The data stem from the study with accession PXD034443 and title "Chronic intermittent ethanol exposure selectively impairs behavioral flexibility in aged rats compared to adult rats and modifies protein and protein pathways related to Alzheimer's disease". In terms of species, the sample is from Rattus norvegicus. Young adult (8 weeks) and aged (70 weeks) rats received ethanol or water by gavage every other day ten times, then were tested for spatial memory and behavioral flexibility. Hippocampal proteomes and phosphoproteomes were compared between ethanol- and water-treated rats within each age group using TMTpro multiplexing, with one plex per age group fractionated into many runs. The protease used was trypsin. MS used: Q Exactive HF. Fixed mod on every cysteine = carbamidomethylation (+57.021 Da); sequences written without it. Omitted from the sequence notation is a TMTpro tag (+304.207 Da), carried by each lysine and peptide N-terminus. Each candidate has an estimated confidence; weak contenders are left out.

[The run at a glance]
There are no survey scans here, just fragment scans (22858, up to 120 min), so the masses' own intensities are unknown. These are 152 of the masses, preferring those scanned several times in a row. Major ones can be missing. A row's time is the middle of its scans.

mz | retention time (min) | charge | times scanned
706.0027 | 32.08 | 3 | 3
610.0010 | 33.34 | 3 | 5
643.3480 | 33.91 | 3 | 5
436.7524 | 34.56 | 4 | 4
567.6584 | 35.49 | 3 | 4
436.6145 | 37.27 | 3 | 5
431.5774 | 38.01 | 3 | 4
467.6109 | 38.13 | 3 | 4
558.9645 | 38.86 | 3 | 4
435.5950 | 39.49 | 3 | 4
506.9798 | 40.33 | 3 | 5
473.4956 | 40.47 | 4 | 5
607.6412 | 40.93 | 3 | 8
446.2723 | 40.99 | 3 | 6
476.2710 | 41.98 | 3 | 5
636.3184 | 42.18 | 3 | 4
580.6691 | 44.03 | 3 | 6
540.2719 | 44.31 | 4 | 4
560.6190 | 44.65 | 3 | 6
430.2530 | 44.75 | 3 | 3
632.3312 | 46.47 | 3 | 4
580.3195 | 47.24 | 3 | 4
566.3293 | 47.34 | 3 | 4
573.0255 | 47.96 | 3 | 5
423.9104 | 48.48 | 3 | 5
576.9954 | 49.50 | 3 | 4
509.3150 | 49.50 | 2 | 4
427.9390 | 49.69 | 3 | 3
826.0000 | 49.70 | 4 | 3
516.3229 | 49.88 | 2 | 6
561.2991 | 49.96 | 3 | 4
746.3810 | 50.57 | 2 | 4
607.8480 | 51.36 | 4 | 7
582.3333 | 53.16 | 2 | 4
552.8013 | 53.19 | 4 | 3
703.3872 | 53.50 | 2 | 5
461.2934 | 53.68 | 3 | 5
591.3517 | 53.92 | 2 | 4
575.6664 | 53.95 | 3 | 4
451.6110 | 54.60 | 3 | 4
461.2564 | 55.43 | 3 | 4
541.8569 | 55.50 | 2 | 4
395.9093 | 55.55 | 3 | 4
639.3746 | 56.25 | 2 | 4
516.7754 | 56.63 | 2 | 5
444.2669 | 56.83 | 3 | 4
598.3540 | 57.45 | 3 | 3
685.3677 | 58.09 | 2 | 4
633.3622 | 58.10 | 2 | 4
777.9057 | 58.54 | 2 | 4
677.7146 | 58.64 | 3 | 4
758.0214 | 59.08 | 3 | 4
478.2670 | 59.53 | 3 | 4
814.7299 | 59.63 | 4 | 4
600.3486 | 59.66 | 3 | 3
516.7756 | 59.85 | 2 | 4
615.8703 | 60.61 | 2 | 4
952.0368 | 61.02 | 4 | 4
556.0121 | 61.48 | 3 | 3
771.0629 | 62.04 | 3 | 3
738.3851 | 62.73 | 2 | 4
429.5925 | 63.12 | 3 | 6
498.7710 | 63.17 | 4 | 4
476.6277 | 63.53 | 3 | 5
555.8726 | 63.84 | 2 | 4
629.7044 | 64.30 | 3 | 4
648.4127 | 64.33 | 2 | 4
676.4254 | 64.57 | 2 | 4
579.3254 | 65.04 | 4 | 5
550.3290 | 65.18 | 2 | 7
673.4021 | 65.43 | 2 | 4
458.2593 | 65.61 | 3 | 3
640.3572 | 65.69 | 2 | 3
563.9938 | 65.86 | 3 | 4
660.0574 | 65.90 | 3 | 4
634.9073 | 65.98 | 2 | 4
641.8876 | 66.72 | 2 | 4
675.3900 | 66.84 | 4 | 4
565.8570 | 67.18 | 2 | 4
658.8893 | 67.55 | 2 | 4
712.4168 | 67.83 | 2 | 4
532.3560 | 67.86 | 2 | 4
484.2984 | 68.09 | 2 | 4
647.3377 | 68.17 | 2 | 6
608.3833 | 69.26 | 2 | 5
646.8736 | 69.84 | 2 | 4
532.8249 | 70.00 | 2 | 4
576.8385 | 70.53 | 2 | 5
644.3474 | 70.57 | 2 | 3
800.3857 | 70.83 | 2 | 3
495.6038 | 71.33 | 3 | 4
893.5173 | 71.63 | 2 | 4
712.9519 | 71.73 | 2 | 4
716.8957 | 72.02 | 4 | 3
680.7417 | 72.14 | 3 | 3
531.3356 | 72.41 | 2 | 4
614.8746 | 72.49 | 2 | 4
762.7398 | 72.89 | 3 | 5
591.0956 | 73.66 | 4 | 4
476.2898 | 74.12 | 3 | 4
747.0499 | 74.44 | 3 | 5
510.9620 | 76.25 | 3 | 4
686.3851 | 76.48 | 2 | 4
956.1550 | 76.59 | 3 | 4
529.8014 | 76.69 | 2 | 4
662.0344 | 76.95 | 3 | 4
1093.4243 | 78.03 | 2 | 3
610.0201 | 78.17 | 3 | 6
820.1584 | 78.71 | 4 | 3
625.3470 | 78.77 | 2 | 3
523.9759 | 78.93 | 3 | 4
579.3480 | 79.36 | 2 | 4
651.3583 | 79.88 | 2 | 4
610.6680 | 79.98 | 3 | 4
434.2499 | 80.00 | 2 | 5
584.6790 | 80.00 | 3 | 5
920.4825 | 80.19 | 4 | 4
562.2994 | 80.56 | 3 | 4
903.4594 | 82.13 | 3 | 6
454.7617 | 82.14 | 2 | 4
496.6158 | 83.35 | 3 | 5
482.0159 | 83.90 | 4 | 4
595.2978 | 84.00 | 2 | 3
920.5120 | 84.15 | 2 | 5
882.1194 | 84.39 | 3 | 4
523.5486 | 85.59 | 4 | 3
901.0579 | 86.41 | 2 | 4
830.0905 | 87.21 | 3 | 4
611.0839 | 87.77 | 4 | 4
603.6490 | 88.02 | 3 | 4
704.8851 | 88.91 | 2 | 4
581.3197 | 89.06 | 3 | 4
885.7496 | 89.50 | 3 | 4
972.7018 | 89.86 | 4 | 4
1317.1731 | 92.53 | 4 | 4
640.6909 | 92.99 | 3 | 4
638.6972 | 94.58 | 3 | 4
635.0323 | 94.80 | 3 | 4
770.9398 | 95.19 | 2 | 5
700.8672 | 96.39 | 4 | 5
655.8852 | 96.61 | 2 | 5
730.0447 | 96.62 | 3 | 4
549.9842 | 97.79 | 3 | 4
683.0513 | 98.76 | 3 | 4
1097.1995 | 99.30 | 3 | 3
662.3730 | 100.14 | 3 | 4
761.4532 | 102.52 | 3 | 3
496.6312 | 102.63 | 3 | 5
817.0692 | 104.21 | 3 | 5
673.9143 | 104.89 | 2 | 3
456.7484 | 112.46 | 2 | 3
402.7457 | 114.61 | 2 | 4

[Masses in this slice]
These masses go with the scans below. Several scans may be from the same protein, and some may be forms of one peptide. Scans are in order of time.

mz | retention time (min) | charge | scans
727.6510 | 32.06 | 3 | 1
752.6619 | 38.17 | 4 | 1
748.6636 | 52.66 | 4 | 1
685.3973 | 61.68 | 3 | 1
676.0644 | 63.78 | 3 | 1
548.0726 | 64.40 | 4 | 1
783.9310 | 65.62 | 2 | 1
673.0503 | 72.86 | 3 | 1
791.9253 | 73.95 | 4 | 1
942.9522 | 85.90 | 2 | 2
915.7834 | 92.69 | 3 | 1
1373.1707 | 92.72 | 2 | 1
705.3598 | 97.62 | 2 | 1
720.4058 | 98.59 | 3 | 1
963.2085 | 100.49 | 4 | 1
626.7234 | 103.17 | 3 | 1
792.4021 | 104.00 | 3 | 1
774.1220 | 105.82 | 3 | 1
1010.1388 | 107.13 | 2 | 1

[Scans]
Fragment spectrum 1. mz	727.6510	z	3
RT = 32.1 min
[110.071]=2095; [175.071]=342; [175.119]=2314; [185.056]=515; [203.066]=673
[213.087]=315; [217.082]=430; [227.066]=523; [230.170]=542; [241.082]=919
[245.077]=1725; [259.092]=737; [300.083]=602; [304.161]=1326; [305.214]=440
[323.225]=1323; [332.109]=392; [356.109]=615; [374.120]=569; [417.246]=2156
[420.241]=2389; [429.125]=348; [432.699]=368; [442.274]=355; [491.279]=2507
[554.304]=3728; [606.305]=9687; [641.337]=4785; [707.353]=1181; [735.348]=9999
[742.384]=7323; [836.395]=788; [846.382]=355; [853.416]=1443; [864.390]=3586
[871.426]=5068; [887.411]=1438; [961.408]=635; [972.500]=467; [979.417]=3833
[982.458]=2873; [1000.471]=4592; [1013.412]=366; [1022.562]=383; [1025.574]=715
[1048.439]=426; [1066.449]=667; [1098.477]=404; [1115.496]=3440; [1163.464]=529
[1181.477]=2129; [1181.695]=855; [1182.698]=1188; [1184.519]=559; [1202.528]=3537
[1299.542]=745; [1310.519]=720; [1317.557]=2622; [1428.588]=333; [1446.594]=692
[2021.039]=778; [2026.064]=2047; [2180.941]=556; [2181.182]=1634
Candidates: {"DADEEDSDEETSHLER": 0.99}
From: Mitochondrial transcription rescue factor 1 (Mtres1, A0A8I6A8Y4)
Annotated peaks:
175.12 y1
304.16 y2
417.25 y3
554.30 y4
641.34 y5
742.38 y6
871.43 y7
1000.47 y8
1115.50 y9
1202.53 y10
1317.56 y11
1446.59 y12
420.24 b1
491.28 b2
606.31 b3
735.35 b4
864.39 b5
979.42 b6
1066.45 b7
1181.48 b8
1310.52 b9
853.42 y7-H2O
982.46 y8-H2O
1098.48 y9-NH3
1184.52 y10-H2O
1299.54 y11-H2O
1428.59 y12-H2O
846.38 b5-H2O
961.41 b6-H2O
1048.44 b7-H2O
1163.46 b8-H2O
707.35 a4
836.40 a5
2180.94 parent
175.07 internal-DS-CO
185.06 internal-DS-H2O
203.07 internal-DS
217.08 internal-DE-CO
227.07 internal-DE-H2O
241.08 internal-EE-H2O
245.08 internal-DE
259.09 internal-EE
332.11 internal-EDS
356.11 internal-DEE-H2O
374.12 internal-DEE
110.07 H immonium
305.21 intact tag

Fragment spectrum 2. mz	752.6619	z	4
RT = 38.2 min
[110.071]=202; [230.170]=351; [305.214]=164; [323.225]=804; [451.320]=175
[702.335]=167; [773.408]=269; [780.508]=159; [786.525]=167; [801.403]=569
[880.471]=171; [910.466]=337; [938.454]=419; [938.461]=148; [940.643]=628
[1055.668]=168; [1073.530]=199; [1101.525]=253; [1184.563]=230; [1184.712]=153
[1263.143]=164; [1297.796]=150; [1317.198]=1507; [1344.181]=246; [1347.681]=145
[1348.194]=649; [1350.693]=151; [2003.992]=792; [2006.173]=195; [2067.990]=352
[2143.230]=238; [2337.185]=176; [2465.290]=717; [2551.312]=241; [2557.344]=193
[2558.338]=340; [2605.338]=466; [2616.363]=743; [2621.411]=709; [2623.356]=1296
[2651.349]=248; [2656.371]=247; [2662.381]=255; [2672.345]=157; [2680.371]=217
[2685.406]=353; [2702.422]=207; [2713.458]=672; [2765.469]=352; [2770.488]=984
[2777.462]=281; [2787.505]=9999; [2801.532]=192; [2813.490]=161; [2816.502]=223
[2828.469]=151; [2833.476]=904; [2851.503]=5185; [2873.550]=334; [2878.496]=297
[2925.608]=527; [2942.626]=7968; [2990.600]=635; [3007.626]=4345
Candidates: {"RGQTCVVHYTGM[Oxidation]LEDGKK": 0.90}
From: Peptidyl-prolyl cis-trans isomerase FKBP1A (Fkbp1a, Q62658)
Annotated peaks:
451.32 y1
940.64 y3
1055.67 y4
1184.71 y5
1297.80 y6
2067.99 b15
2003.99 b15-CH4SO
3007.63 parent
110.07 H immonium
305.21 intact tag

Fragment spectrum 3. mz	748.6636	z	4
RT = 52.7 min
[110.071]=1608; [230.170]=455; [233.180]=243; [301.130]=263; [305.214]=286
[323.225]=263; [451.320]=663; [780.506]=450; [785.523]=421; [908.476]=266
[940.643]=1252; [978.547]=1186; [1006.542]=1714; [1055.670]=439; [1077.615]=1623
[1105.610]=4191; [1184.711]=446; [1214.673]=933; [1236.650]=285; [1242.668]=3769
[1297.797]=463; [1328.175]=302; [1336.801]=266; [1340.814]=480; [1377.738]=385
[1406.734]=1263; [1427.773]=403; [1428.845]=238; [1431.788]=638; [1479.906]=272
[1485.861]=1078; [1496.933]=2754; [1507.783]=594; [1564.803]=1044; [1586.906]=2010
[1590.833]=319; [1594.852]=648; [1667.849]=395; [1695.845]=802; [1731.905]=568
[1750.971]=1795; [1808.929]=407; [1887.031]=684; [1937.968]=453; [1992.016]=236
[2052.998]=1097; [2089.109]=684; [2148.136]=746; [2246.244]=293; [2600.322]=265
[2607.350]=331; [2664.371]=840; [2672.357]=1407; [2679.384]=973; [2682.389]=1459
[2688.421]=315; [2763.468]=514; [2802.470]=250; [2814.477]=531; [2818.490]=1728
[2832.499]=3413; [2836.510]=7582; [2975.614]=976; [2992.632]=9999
Against scan 2, the neutral mass is about 15.99 Da lighter. The peaks in common include scan 2's y1, y3, y4, y5 and y6.
Candidates: {"RGQTCVVHYTGMLEDGKK": 0.99}
From: Peptidyl-prolyl cis-trans isomerase FKBP1A (Fkbp1a, Q62658)
Annotated peaks:
451.32 y1
940.64 y3
1055.67 y4
1184.71 y5
1297.80 y6
1428.85 y7
1485.86 y8
1586.91 y9
1887.03 y11
1006.54 b6
1105.61 b7
1242.67 b8
978.55 a6
1077.62 a7
1214.67 a8
110.07 H immonium
305.21 intact tag

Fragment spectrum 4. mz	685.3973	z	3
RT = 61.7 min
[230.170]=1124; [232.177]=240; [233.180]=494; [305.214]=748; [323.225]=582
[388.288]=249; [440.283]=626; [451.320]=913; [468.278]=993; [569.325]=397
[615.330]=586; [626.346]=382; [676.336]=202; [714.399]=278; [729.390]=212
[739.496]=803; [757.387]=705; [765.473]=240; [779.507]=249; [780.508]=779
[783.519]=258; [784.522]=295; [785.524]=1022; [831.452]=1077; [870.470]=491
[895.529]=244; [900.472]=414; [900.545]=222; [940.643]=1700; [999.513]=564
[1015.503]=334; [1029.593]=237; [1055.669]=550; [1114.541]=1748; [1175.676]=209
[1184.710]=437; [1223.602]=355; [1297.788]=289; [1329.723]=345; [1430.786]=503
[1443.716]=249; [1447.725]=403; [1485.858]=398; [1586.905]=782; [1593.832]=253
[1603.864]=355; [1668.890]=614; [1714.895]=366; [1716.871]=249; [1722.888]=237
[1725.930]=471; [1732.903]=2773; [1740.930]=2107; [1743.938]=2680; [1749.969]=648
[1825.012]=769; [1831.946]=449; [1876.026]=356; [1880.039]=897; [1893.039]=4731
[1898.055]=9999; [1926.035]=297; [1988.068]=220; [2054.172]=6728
Relative to scan 3, the neutral mass is about 937.46 Da lighter. Recurring here: scan 3's y1, y3, y4, y5, y6, y8 and y9.
Candidates: {"YTGMLEDGKK": 0.99}
From: Peptidyl-prolyl cis-trans isomerase FKBP1A (Fkbp1a, Q62658)
Annotated peaks:
451.32 y1
940.64 y3
1055.67 y4
1184.71 y5
1297.79 y6
1485.86 y8
1586.91 y9
468.28 b1
569.33 b2
626.35 b3
757.39 b4
870.47 b5
999.51 b6
1114.54 b7
1603.86 b9
440.28 a1
729.39 a4
2054.17 parent
305.21 intact tag

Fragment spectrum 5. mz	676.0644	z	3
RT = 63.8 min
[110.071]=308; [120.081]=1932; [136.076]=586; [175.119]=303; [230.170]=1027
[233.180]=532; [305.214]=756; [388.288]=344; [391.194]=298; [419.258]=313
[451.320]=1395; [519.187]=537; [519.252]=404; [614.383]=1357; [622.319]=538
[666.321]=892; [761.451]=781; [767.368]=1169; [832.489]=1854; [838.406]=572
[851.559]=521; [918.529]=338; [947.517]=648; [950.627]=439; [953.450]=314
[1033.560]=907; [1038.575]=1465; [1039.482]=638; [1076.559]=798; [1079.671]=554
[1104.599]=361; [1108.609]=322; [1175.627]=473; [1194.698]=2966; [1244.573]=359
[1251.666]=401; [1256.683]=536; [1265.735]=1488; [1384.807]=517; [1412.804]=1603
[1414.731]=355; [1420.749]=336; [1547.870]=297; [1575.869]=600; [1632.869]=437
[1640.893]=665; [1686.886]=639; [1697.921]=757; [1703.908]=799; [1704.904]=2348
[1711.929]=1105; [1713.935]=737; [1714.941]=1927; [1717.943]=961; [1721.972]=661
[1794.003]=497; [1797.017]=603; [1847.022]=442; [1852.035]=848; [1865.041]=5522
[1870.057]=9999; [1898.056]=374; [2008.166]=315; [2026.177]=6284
Candidates: {"NKVEDAFYK": 0.99}
From: Mitochondrial transcription rescue factor 1 (Mtres1, A0A8I6A8Y4)
Annotated peaks:
451.32 y1
614.38 y2
761.45 y3
832.49 y4
947.52 y5
1076.56 y6
1175.63 y7
419.26 b1
851.56 b2
950.63 b3
1079.67 b4
1194.70 b5
1265.74 b6
1412.80 b7
1575.87 b8
1384.81 a7
1547.87 a8
2026.18 parent
120.08 F immonium
136.08 Y immonium
305.21 intact tag

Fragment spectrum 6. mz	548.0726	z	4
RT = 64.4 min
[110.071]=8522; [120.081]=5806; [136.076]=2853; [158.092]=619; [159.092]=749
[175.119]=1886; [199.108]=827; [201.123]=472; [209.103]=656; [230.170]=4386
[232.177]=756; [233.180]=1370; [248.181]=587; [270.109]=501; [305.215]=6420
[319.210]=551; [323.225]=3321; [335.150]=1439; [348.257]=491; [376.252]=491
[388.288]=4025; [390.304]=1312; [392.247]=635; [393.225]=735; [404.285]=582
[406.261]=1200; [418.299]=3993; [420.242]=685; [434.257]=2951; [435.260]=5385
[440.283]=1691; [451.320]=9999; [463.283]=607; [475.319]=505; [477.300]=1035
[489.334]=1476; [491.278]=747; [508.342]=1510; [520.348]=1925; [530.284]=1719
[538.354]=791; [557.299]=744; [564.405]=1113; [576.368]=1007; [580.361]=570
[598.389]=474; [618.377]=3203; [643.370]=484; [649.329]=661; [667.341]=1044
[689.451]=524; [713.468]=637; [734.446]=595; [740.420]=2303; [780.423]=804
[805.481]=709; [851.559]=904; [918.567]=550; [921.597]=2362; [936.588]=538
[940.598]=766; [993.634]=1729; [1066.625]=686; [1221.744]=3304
Candidates: {"KNAALDVEPIHAFR": 0.99}
From: Striatin 4 (Strn4, A0A8I6AK86)
Annotated peaks:
175.12 y1
393.23 y3
530.28 y4
643.37 y5
740.42 y6
851.56 b2
993.63 b4
1221.74 b6
158.09 y1-NH3
110.07 H immonium
120.08 F immonium
305.22 intact tag

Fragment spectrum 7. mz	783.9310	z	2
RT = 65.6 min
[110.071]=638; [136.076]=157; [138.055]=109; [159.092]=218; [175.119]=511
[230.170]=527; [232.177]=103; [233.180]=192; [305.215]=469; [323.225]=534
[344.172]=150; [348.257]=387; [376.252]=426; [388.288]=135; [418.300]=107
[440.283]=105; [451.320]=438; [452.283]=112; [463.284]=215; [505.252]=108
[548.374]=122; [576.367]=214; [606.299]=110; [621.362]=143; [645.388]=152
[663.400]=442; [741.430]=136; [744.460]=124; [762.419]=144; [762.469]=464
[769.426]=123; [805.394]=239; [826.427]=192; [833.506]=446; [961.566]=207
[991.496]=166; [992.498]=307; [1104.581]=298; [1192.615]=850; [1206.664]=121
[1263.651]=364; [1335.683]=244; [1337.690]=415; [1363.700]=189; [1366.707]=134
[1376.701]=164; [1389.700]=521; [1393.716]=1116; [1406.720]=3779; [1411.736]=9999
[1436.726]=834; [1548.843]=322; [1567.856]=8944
Candidates: {"ASLSVAQTGSWR": 0.90}
From: Neuron navigator 3 (Nav3, A0A8I6ANV3)
Annotated peaks:
175.12 y1
505.25 y4
606.30 y5
805.39 y7
991.50 y9
1104.58 y10
376.25 b1
463.28 b2
576.37 b3
663.40 b4
762.47 b5
833.51 b6
961.57 b7
1206.66 b10
344.17 y2-NH3
645.39 b4-H2O
744.46 b5-H2O
348.26 a1
548.37 a3
159.09 W immonium
305.22 intact tag

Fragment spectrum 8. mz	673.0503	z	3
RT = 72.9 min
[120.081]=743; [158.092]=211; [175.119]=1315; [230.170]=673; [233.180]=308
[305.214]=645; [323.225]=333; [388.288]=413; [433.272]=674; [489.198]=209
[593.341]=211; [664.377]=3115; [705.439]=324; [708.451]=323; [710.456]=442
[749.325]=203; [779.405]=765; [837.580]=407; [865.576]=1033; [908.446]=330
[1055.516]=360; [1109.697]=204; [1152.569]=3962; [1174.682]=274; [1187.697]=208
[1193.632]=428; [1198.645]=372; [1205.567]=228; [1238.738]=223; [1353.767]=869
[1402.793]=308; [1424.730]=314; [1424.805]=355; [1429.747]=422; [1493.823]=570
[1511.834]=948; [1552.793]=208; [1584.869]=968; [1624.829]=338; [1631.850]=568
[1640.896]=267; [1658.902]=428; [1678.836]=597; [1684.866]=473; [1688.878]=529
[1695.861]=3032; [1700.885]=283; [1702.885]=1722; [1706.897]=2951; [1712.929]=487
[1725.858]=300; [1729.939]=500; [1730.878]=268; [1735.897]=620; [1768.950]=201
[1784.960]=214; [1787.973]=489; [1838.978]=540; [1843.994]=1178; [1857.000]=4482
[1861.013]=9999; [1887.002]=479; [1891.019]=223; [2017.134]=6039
Candidates: {"QKPFEDASFALR": 0.99}
From: Peptidyl-prolyl cis-trans isomerase (Pin1, B0BNL2)
Annotated peaks:
175.12 y1
593.34 y5
664.38 y6
779.41 y7
908.45 y8
1055.52 y9
1152.57 y10
1584.87 y11
433.27 b1
865.58 b2
1109.70 b4
1238.74 b5
1353.77 b6
1424.81 b7
1511.83 b8
1658.90 b9
1729.94 b10
158.09 y1-NH3
1493.82 b8-H2O
1640.90 b9-H2O
837.58 a2
2017.13 parent
489.20 internal-PFED
120.08 F immonium
305.21 intact tag

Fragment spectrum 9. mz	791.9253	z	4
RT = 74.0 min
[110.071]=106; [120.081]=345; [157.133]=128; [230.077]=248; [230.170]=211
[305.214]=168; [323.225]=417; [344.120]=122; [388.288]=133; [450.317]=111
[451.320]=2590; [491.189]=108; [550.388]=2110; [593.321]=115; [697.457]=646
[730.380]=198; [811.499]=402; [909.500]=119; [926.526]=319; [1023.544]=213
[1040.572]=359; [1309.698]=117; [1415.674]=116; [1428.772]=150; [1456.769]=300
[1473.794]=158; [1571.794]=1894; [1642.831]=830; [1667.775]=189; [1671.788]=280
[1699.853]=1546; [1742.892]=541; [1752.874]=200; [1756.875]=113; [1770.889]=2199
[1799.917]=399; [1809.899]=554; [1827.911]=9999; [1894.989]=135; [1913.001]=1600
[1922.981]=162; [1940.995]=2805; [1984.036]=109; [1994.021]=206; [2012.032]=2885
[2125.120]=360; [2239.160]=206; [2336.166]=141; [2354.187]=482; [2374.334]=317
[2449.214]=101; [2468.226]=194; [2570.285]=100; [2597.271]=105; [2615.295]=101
Candidates: unknown

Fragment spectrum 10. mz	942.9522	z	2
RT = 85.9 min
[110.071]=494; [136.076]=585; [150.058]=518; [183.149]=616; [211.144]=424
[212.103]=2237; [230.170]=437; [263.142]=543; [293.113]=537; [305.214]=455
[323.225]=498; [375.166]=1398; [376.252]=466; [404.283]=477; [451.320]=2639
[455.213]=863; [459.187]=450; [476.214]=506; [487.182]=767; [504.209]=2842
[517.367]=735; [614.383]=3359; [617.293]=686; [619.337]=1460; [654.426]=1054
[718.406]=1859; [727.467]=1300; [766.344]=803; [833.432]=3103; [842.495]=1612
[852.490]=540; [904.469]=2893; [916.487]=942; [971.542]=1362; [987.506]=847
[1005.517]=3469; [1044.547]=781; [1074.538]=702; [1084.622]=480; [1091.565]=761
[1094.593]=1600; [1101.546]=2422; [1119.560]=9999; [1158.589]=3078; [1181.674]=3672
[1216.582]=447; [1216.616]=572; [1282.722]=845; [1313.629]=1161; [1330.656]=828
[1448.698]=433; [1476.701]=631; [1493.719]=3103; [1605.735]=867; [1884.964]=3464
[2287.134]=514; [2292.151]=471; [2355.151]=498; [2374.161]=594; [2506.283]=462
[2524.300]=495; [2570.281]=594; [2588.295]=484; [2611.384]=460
Candidates: {"AQDVDATNPNYEIM": 0.99}
From: Kinesin-like protein KIF2A (Kif2a, Q9WV63)
Annotated peaks:
150.06 y1
263.14 y2
766.34 y6
376.25 b1
619.34 b3
718.41 b4
833.43 b5
904.47 b6
1005.52 b7
1119.56 b8
1216.62 b9
1330.66 b10
1493.72 b11
987.51 b7-H2O
1101.55 b8-H2O
1313.63 b10-NH3
1476.70 b11-NH3
1605.74 b12-NH3
1091.57 a8
212.10 internal-NP
293.11 internal-YE
375.17 internal-PNY
504.21 internal-PNYE
617.29 internal-PNYEI
136.08 Y immonium
305.21 intact tag

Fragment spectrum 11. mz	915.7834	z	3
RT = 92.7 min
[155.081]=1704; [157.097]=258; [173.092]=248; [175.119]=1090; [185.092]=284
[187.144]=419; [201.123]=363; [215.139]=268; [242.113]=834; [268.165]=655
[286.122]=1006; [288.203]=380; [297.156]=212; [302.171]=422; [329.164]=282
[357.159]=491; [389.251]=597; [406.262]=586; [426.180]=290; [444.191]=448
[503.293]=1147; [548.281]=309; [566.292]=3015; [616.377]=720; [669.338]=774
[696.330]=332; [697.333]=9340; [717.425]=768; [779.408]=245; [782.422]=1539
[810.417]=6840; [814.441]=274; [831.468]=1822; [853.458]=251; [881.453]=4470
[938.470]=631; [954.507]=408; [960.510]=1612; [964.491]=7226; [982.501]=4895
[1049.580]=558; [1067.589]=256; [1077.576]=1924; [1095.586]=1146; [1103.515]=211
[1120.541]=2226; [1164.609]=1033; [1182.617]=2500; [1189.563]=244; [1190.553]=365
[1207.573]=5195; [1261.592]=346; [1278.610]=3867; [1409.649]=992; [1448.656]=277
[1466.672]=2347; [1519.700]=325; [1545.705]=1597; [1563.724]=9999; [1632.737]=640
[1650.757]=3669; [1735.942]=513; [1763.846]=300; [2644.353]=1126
Candidates: {"TCMIATISPGMASCENTLNTLR": 0.99}
From: Kinesin-like protein KIF2A (Kif2a, Q9WV63)
Annotated peaks:
175.12 y1
288.20 y2
389.25 y3
503.29 y4
616.38 y5
717.43 y6
831.47 y7
960.51 y8
1120.54 y9
1207.57 y10
1278.61 y11
1409.65 y12
1466.67 y13
1563.72 y14
1650.76 y15
1763.85 y16
406.26 b1
566.29 b2
697.33 b3
810.42 b4
881.45 b5
982.50 b6
1095.59 b7
1182.62 b8
814.44 y7-NH3
1103.52 y9-NH3
1189.56 y10-H2O
1190.55 y10-NH3
1261.59 y11-NH3
696.33 y12-H2O²⁺
1448.66 y13-H2O
1545.71 y14-H2O
1632.74 y15-H2O
548.28 b2-H2O
964.49 b6-H2O
1077.58 b7-H2O
1164.61 b8-H2O
669.34 a3
782.42 a4
853.46 a5
954.51 a6
1067.59 a7
155.08 internal-PG
157.10 internal-SP-CO
173.09 internal-AT
185.09 internal-SP
187.14 internal-TI-CO
201.12 internal-IS
215.14 internal-TI
242.11 internal-SPG
286.12 internal-PGM
302.17 internal-TIS
357.16 internal-PGMA
444.19 internal-PGMAS

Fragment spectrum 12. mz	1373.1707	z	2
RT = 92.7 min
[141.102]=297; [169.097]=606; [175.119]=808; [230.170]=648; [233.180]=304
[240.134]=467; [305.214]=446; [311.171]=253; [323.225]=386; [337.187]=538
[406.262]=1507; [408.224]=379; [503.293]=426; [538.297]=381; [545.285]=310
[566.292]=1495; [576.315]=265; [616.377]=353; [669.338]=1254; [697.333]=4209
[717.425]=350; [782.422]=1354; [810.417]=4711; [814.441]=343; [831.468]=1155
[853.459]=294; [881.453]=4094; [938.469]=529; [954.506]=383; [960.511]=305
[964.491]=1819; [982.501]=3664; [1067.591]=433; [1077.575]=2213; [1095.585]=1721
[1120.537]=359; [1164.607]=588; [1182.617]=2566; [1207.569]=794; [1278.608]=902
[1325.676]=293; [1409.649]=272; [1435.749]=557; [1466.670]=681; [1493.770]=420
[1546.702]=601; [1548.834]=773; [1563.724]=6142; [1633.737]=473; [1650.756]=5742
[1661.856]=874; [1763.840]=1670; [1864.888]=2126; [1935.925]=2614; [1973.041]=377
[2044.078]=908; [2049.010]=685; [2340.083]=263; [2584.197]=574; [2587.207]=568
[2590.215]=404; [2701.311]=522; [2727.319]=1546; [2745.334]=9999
Same neutral mass as scan 11, in a different charge state and at about the same time. The peaks in common include scan 11's y9, y10, y11, y12, y13, y14, y15 and y16.
Candidates: {"TCMIATISPGMASCENTLNTLR": 0.99}
From: Kinesin-like protein KIF2A (Kif2a, Q9WV63)
Annotated peaks:
175.12 y1
503.29 y4
616.38 y5
717.43 y6
831.47 y7
960.51 y8
1120.54 y9
1207.57 y10
1278.61 y11
1409.65 y12
1466.67 y13
1563.72 y14
1650.76 y15
1763.84 y16
1864.89 y17
1935.93 y18
2049.01 y19
2340.08 y21
406.26 b1
566.29 b2
697.33 b3
810.42 b4
881.45 b5
982.50 b6
1095.59 b7
1182.62 b8
814.44 y7-NH3
1546.70 y14-NH3
1633.74 y15-NH3
964.49 b6-H2O
1077.58 b7-H2O
1164.61 b8-H2O
538.30 a2
669.34 a3
782.42 a4
853.46 a5
954.51 a6
1067.59 a7
2745.33 parent
305.21 intact tag

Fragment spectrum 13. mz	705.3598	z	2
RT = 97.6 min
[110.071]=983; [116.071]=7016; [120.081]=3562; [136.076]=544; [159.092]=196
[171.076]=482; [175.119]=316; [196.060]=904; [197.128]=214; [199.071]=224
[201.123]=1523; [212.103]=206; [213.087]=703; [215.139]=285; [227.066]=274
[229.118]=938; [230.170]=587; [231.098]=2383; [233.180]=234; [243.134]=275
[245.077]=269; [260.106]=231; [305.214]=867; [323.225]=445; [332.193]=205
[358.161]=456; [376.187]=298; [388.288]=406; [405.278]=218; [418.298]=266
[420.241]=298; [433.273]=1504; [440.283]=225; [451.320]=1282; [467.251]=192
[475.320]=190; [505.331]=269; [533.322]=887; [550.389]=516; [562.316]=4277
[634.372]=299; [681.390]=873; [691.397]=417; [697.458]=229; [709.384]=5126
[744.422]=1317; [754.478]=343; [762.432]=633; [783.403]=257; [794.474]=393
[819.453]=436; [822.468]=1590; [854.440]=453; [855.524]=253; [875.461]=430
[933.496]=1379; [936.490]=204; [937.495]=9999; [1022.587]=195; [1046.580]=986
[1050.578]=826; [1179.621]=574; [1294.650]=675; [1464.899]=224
Candidates: {"QEFLDIEDP": 0.99}
From: Metalloproteinase inhibitor 2 (Timp2, P30121)
Annotated peaks:
116.07 y1
231.10 y2
433.27 b1
562.32 b2
709.38 b3
822.47 b4
937.50 b5
1050.58 b6
1179.62 b7
1294.65 b8
213.09 y2-H2O
405.28 a1
681.39 a3
794.47 a4
1022.59 a6
201.12 internal-LD-CO
215.14 internal-IE-CO
227.07 internal-ED-H2O
229.12 internal-LD
243.13 internal-IE
245.08 internal-ED
358.16 internal-DIE
376.19 internal-FLD
120.08 F immonium
305.21 intact tag

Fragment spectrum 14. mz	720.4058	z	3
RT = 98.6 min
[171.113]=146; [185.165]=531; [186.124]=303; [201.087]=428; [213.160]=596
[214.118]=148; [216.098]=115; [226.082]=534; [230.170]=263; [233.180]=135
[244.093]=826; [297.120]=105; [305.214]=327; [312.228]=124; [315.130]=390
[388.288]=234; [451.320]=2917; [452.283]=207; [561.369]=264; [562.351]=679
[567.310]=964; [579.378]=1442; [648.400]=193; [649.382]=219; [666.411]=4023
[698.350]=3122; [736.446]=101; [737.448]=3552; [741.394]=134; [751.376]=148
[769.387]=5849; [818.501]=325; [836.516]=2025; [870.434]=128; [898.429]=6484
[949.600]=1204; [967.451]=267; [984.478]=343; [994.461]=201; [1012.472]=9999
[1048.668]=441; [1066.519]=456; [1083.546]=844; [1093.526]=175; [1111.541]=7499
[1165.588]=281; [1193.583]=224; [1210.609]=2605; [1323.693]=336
Candidates: {"FDMAENVVIVASQK": 0.99}
From: E3 ubiquitin-protein ligase HUWE1 (Huwe1, P51593)
Annotated peaks:
451.32 y1
579.38 y2
666.41 y3
737.45 y4
836.52 y5
949.60 y6
1048.67 y7
452.28 b1
567.31 b2
698.35 b3
769.39 b4
898.43 b5
1012.47 b6
1111.54 b7
1210.61 b8
1323.69 b9
561.37 y2-H2O
562.35 y2-NH3
648.40 y3-H2O
649.38 y3-NH3
818.50 y5-H2O
751.38 b4-H2O
994.46 b6-H2O
1093.53 b7-H2O
1193.58 b8-NH3
741.39 a4
870.43 a5
984.48 a6
1083.55 a7
171.11 internal-VA
185.17 internal-VI-CO
186.12 internal-NV-CO
201.09 internal-AE
213.16 internal-VI
214.12 internal-NV
216.10 internal-SQ
226.08 internal-EN-H2O
244.09 internal-EN
297.12 internal-AEN-H2O
312.23 internal-VVI
315.13 internal-AEN
305.21 intact tag

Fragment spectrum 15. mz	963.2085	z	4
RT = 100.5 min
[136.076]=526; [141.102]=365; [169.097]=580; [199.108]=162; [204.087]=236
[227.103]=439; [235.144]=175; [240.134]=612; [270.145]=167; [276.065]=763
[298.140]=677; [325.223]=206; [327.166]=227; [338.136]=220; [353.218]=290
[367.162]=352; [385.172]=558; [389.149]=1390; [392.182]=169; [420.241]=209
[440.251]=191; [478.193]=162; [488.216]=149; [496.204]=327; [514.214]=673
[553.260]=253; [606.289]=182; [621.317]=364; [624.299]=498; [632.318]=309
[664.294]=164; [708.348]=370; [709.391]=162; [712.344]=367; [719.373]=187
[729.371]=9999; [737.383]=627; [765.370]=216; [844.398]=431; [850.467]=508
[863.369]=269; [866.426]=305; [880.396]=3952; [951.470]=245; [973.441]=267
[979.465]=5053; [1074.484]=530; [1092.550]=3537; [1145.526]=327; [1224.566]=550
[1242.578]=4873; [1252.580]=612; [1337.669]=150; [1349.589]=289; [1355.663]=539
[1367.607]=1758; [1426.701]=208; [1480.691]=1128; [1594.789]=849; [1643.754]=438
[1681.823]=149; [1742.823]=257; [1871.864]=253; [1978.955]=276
Candidates: {"DSNSGDVLCDLYVEPEASPAALPATEDPPCLSR": 0.99}
From: APC membrane recruitment protein 2 (Amer2, A0A0G2JWK6)
Annotated peaks:
632.32 y5
729.37 y6
844.40 y7
973.44 y8
1074.48 y9
1145.53 y10
1242.58 y11
1355.66 y12
1426.70 y13
1594.79 y15
1681.82 y16
1978.96 y19
420.24 b1
621.32 b3
708.35 b4
765.37 b5
880.40 b6
979.47 b7
1092.55 b8
1252.58 b9
1367.61 b10
1480.69 b11
1643.75 b12
1742.82 b13
1871.86 b14
712.34 y6-NH3
1224.57 y11-H2O
863.37 b6-NH3
1349.59 b10-H2O
951.47 a7
141.10 internal-PA-CO
169.10 internal-PA
199.11 internal-EP-CO
227.10 internal-EP
240.13 internal-PAA
270.15 internal-PAT
276.07 internal-CD
298.14 internal-PEA
327.17 internal-ASPA
353.22 internal-PAAL
385.17 internal-PEAS
389.15 internal-LCD
392.18 internal-DLY
488.22 internal-DVLC
514.21 internal-PATED
553.26 internal-PEASPA
136.08 Y immonium

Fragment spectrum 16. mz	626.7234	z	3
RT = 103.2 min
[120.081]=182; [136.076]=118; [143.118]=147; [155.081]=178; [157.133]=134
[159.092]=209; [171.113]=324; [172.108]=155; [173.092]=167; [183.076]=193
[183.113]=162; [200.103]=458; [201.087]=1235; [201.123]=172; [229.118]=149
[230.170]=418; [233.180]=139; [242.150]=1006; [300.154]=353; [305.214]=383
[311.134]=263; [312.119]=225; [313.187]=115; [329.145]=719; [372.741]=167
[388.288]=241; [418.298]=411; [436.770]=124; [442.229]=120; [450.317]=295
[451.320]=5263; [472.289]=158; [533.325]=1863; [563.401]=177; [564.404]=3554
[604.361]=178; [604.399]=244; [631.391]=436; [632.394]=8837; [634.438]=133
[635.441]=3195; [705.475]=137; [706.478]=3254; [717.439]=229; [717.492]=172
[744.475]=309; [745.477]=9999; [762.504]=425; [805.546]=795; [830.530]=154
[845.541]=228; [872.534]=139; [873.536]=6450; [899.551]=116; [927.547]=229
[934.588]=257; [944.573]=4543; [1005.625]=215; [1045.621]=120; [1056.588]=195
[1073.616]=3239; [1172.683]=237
Candidates: {"IDVLQAEVAALK": 0.99}
From: Rab-3A-interacting protein (Rab3ip, Q62739)
Annotated peaks:
451.32 y1
564.40 y2
635.44 y3
706.48 y4
805.55 y5
934.59 y6
1005.63 y7
418.30 b1
533.33 b2
632.39 b3
745.48 b4
873.54 b5
944.57 b6
1073.62 b7
1172.68 b8
927.55 b6-NH3
1056.59 b7-NH3
604.40 a3
845.54 a5
1045.62 a7
143.12 internal-VA-CO
171.11 internal-VA
172.11 internal-QA-CO
173.09 internal-AE-CO
183.08 internal-AE-H2O
200.10 internal-QA
201.09 internal-AE
201.12 internal-EV-CO
229.12 internal-EV
242.15 internal-LQ
300.15 internal-AEV
311.13 internal-QAE-H2O
313.19 internal-LQA
329.15 internal-QAE
442.23 internal-LQAE
305.21 intact tag

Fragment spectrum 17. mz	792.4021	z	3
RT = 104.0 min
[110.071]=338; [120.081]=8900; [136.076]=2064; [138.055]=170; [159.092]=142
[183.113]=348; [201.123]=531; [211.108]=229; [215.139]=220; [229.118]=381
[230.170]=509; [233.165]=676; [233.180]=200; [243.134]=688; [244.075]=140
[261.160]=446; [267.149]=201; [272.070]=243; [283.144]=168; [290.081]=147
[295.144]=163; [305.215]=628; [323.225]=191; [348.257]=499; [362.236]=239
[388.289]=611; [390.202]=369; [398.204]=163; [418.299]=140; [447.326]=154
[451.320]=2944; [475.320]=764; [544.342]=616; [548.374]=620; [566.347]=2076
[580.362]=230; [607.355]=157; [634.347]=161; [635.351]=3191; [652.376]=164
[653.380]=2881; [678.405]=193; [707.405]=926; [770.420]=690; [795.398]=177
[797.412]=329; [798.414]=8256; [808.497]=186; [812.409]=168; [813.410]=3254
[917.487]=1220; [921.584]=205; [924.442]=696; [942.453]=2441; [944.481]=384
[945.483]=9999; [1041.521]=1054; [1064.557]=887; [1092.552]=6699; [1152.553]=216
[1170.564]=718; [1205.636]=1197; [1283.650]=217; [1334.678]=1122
Candidates: {"GICYFFIEVECSDK": 0.99}
From: Cytosolic non-specific dipeptidase (Cndp2, Q6Q0N1)
Annotated peaks:
451.32 y1
566.35 y2
653.38 y3
813.41 y4
942.45 y5
1041.52 y6
1170.56 y7
1283.65 y8
362.24 b1
475.32 b2
635.35 b3
798.41 b4
945.48 b5
1092.55 b6
1205.64 b7
1334.68 b8
795.40 y4-H2O
398.20 y4-H2O²⁺
924.44 y5-H2O
1152.55 y7-H2O
447.33 a2
607.36 a3
770.42 a4
917.49 a5
1064.56 a6
201.12 internal-EV-CO
211.11 internal-EV-H2O
215.14 internal-IE-CO
229.12 internal-EV
233.17 internal-FI-CO
243.13 internal-IE
261.16 internal-FI
267.15 internal-FF-CO
272.07 internal-EC-H2O
290.08 internal-EC
295.14 internal-FF
390.20 internal-FIE
120.08 F immonium
136.08 Y immonium
305.22 intact tag

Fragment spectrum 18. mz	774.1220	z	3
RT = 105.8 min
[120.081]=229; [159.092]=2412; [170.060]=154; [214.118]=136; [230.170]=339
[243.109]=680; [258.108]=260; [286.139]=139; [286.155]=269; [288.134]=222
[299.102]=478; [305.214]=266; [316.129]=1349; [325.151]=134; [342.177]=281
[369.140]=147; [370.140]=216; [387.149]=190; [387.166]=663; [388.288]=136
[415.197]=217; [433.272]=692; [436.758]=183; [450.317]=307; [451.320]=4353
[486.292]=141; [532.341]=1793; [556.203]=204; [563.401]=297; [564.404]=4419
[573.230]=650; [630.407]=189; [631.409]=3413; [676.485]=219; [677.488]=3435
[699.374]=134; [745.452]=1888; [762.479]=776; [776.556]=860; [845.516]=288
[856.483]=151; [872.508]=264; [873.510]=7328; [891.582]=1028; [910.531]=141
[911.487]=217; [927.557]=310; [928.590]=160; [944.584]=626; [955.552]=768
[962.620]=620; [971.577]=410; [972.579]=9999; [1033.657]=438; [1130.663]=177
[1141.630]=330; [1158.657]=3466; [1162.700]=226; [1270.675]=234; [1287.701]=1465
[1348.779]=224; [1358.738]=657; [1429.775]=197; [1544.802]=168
Candidates: {"QVVNQVWEAADVLIK": 0.99}
From: E3 ubiquitin-protein ligase HUWE1 (Huwe1, P51593)
Annotated peaks:
451.32 y1
564.40 y2
677.49 y3
776.56 y4
891.58 y5
962.62 y6
1033.66 y7
1162.70 y8
1348.78 y9
433.27 b1
532.34 b2
631.41 b3
745.45 b4
873.51 b5
972.58 b6
1158.66 b7
1287.70 b8
1358.74 b9
1429.78 b10
1544.80 b11
856.48 b5-NH3
955.55 b6-NH3
1141.63 b7-NH3
1270.68 b8-NH3
845.52 a5
944.58 a6
1130.66 a7
214.12 internal-VN
243.11 internal-NQ
258.11 internal-AAD
286.14 internal-ADV
286.16 internal-VW
288.13 internal-WE-CO
316.13 internal-WE
342.18 internal-VNQ
387.15 internal-EAAD
387.17 internal-WEA
415.20 internal-VWE
159.09 W immonium
305.21 intact tag

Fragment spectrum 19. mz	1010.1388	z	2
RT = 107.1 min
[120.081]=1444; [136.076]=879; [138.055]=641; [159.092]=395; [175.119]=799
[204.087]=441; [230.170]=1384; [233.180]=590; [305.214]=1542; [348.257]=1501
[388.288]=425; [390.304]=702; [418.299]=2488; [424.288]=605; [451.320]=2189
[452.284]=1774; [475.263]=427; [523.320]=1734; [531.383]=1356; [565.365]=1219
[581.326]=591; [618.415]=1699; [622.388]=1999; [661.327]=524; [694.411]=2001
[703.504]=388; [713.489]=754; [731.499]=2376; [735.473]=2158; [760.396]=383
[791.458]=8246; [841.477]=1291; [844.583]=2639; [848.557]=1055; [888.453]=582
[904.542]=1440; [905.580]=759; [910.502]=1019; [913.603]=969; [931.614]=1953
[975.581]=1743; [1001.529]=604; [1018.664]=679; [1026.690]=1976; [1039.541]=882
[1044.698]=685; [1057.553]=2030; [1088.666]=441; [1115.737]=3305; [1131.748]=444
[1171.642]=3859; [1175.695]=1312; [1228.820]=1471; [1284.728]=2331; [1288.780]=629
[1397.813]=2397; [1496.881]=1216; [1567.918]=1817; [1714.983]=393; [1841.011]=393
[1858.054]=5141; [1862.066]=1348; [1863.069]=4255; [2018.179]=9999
Candidates: {"LLSLISIALPENK": 0.99}
From: E3 ubiquitin-protein ligase HUWE1 (Huwe1, P51593)
Annotated peaks:
451.32 y1
565.37 y2
694.41 y3
791.46 y4
904.54 y5
975.58 y6
1088.67 y7
1175.70 y8
1288.78 y9
418.30 b1
531.38 b2
618.42 b3
731.50 b4
844.58 b5
931.61 b6
1044.70 b7
1115.74 b8
1228.82 b9
713.49 b4-H2O
913.60 b6-H2O
1026.69 b7-H2O
390.30 a1
703.50 a4
305.21 intact tag

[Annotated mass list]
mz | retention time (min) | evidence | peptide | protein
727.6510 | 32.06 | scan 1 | DADEEDSDEETSHLER | Mtres1
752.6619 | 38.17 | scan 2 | RGQTCVVHYTGM[Oxidation]LEDGKK | Fkbp1a
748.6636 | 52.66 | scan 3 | RGQTCVVHYTGMLEDGKK | Fkbp1a
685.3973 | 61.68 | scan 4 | YTGMLEDGKK | Fkbp1a
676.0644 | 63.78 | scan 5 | NKVEDAFYK | Mtres1
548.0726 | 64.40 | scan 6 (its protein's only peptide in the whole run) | KNAALDVEPIHAFR | Strn4 (rests on one peptide)
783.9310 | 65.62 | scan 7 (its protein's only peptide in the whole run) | ASLSVAQTGSWR | Nav3 (rests on one peptide)
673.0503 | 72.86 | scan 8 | QKPFEDASFALR | Pin1
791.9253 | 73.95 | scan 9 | not assigned | -
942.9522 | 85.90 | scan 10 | AQDVDATNPNYEIM | Kif2a
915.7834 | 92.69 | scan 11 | TCMIATISPGMASCENTLNTLR | Kif2a
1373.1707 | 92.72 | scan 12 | TCMIATISPGMASCENTLNTLR | Kif2a
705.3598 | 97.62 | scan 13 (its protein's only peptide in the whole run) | QEFLDIEDP | Timp2 (rests on one peptide)
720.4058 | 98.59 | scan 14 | FDMAENVVIVASQK | Huwe1
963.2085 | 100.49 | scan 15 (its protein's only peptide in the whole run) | DSNSGDVLCDLYVEPEASPAALPATEDPPCLSR | Amer2 (rests on one peptide)
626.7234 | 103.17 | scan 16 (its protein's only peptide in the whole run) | IDVLQAEVAALK | Rab3ip (rests on one peptide)
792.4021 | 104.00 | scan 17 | GICYFFIEVECSDK | Cndp2
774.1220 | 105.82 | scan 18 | QVVNQVWEAADVLIK | Huwe1
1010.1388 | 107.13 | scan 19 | LLSLISIALPENK | Huwe1

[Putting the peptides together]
- Scans 1 and 5: 2 peptides of Mitochondrial transcription rescue factor 1 (Mtres1, A0A8I6A8Y4). These scans cover residues 116-131 and 173-181 of its 256 residues.
- Scans 2, 3 and 4: 2 peptides of Peptidyl-prolyl cis-trans isomerase FKBP1A (Fkbp1a, Q62658). These scans cover residues 19-36 of its 108 residues.
- Scans 10, 11 and 12: 2 peptides of Kinesin-like protein KIF2A (Kif2a, Q9WV63). These scans cover residues 184-197 and 523-544 of its 705 residues.
- Scans 14, 18 and 19: 3 peptides of E3 ubiquitin-protein ligase HUWE1 (Huwe1, P51593). These scans cover residues 1559-1573, 3534-3546 and 3762-3775 of its 4454 residues.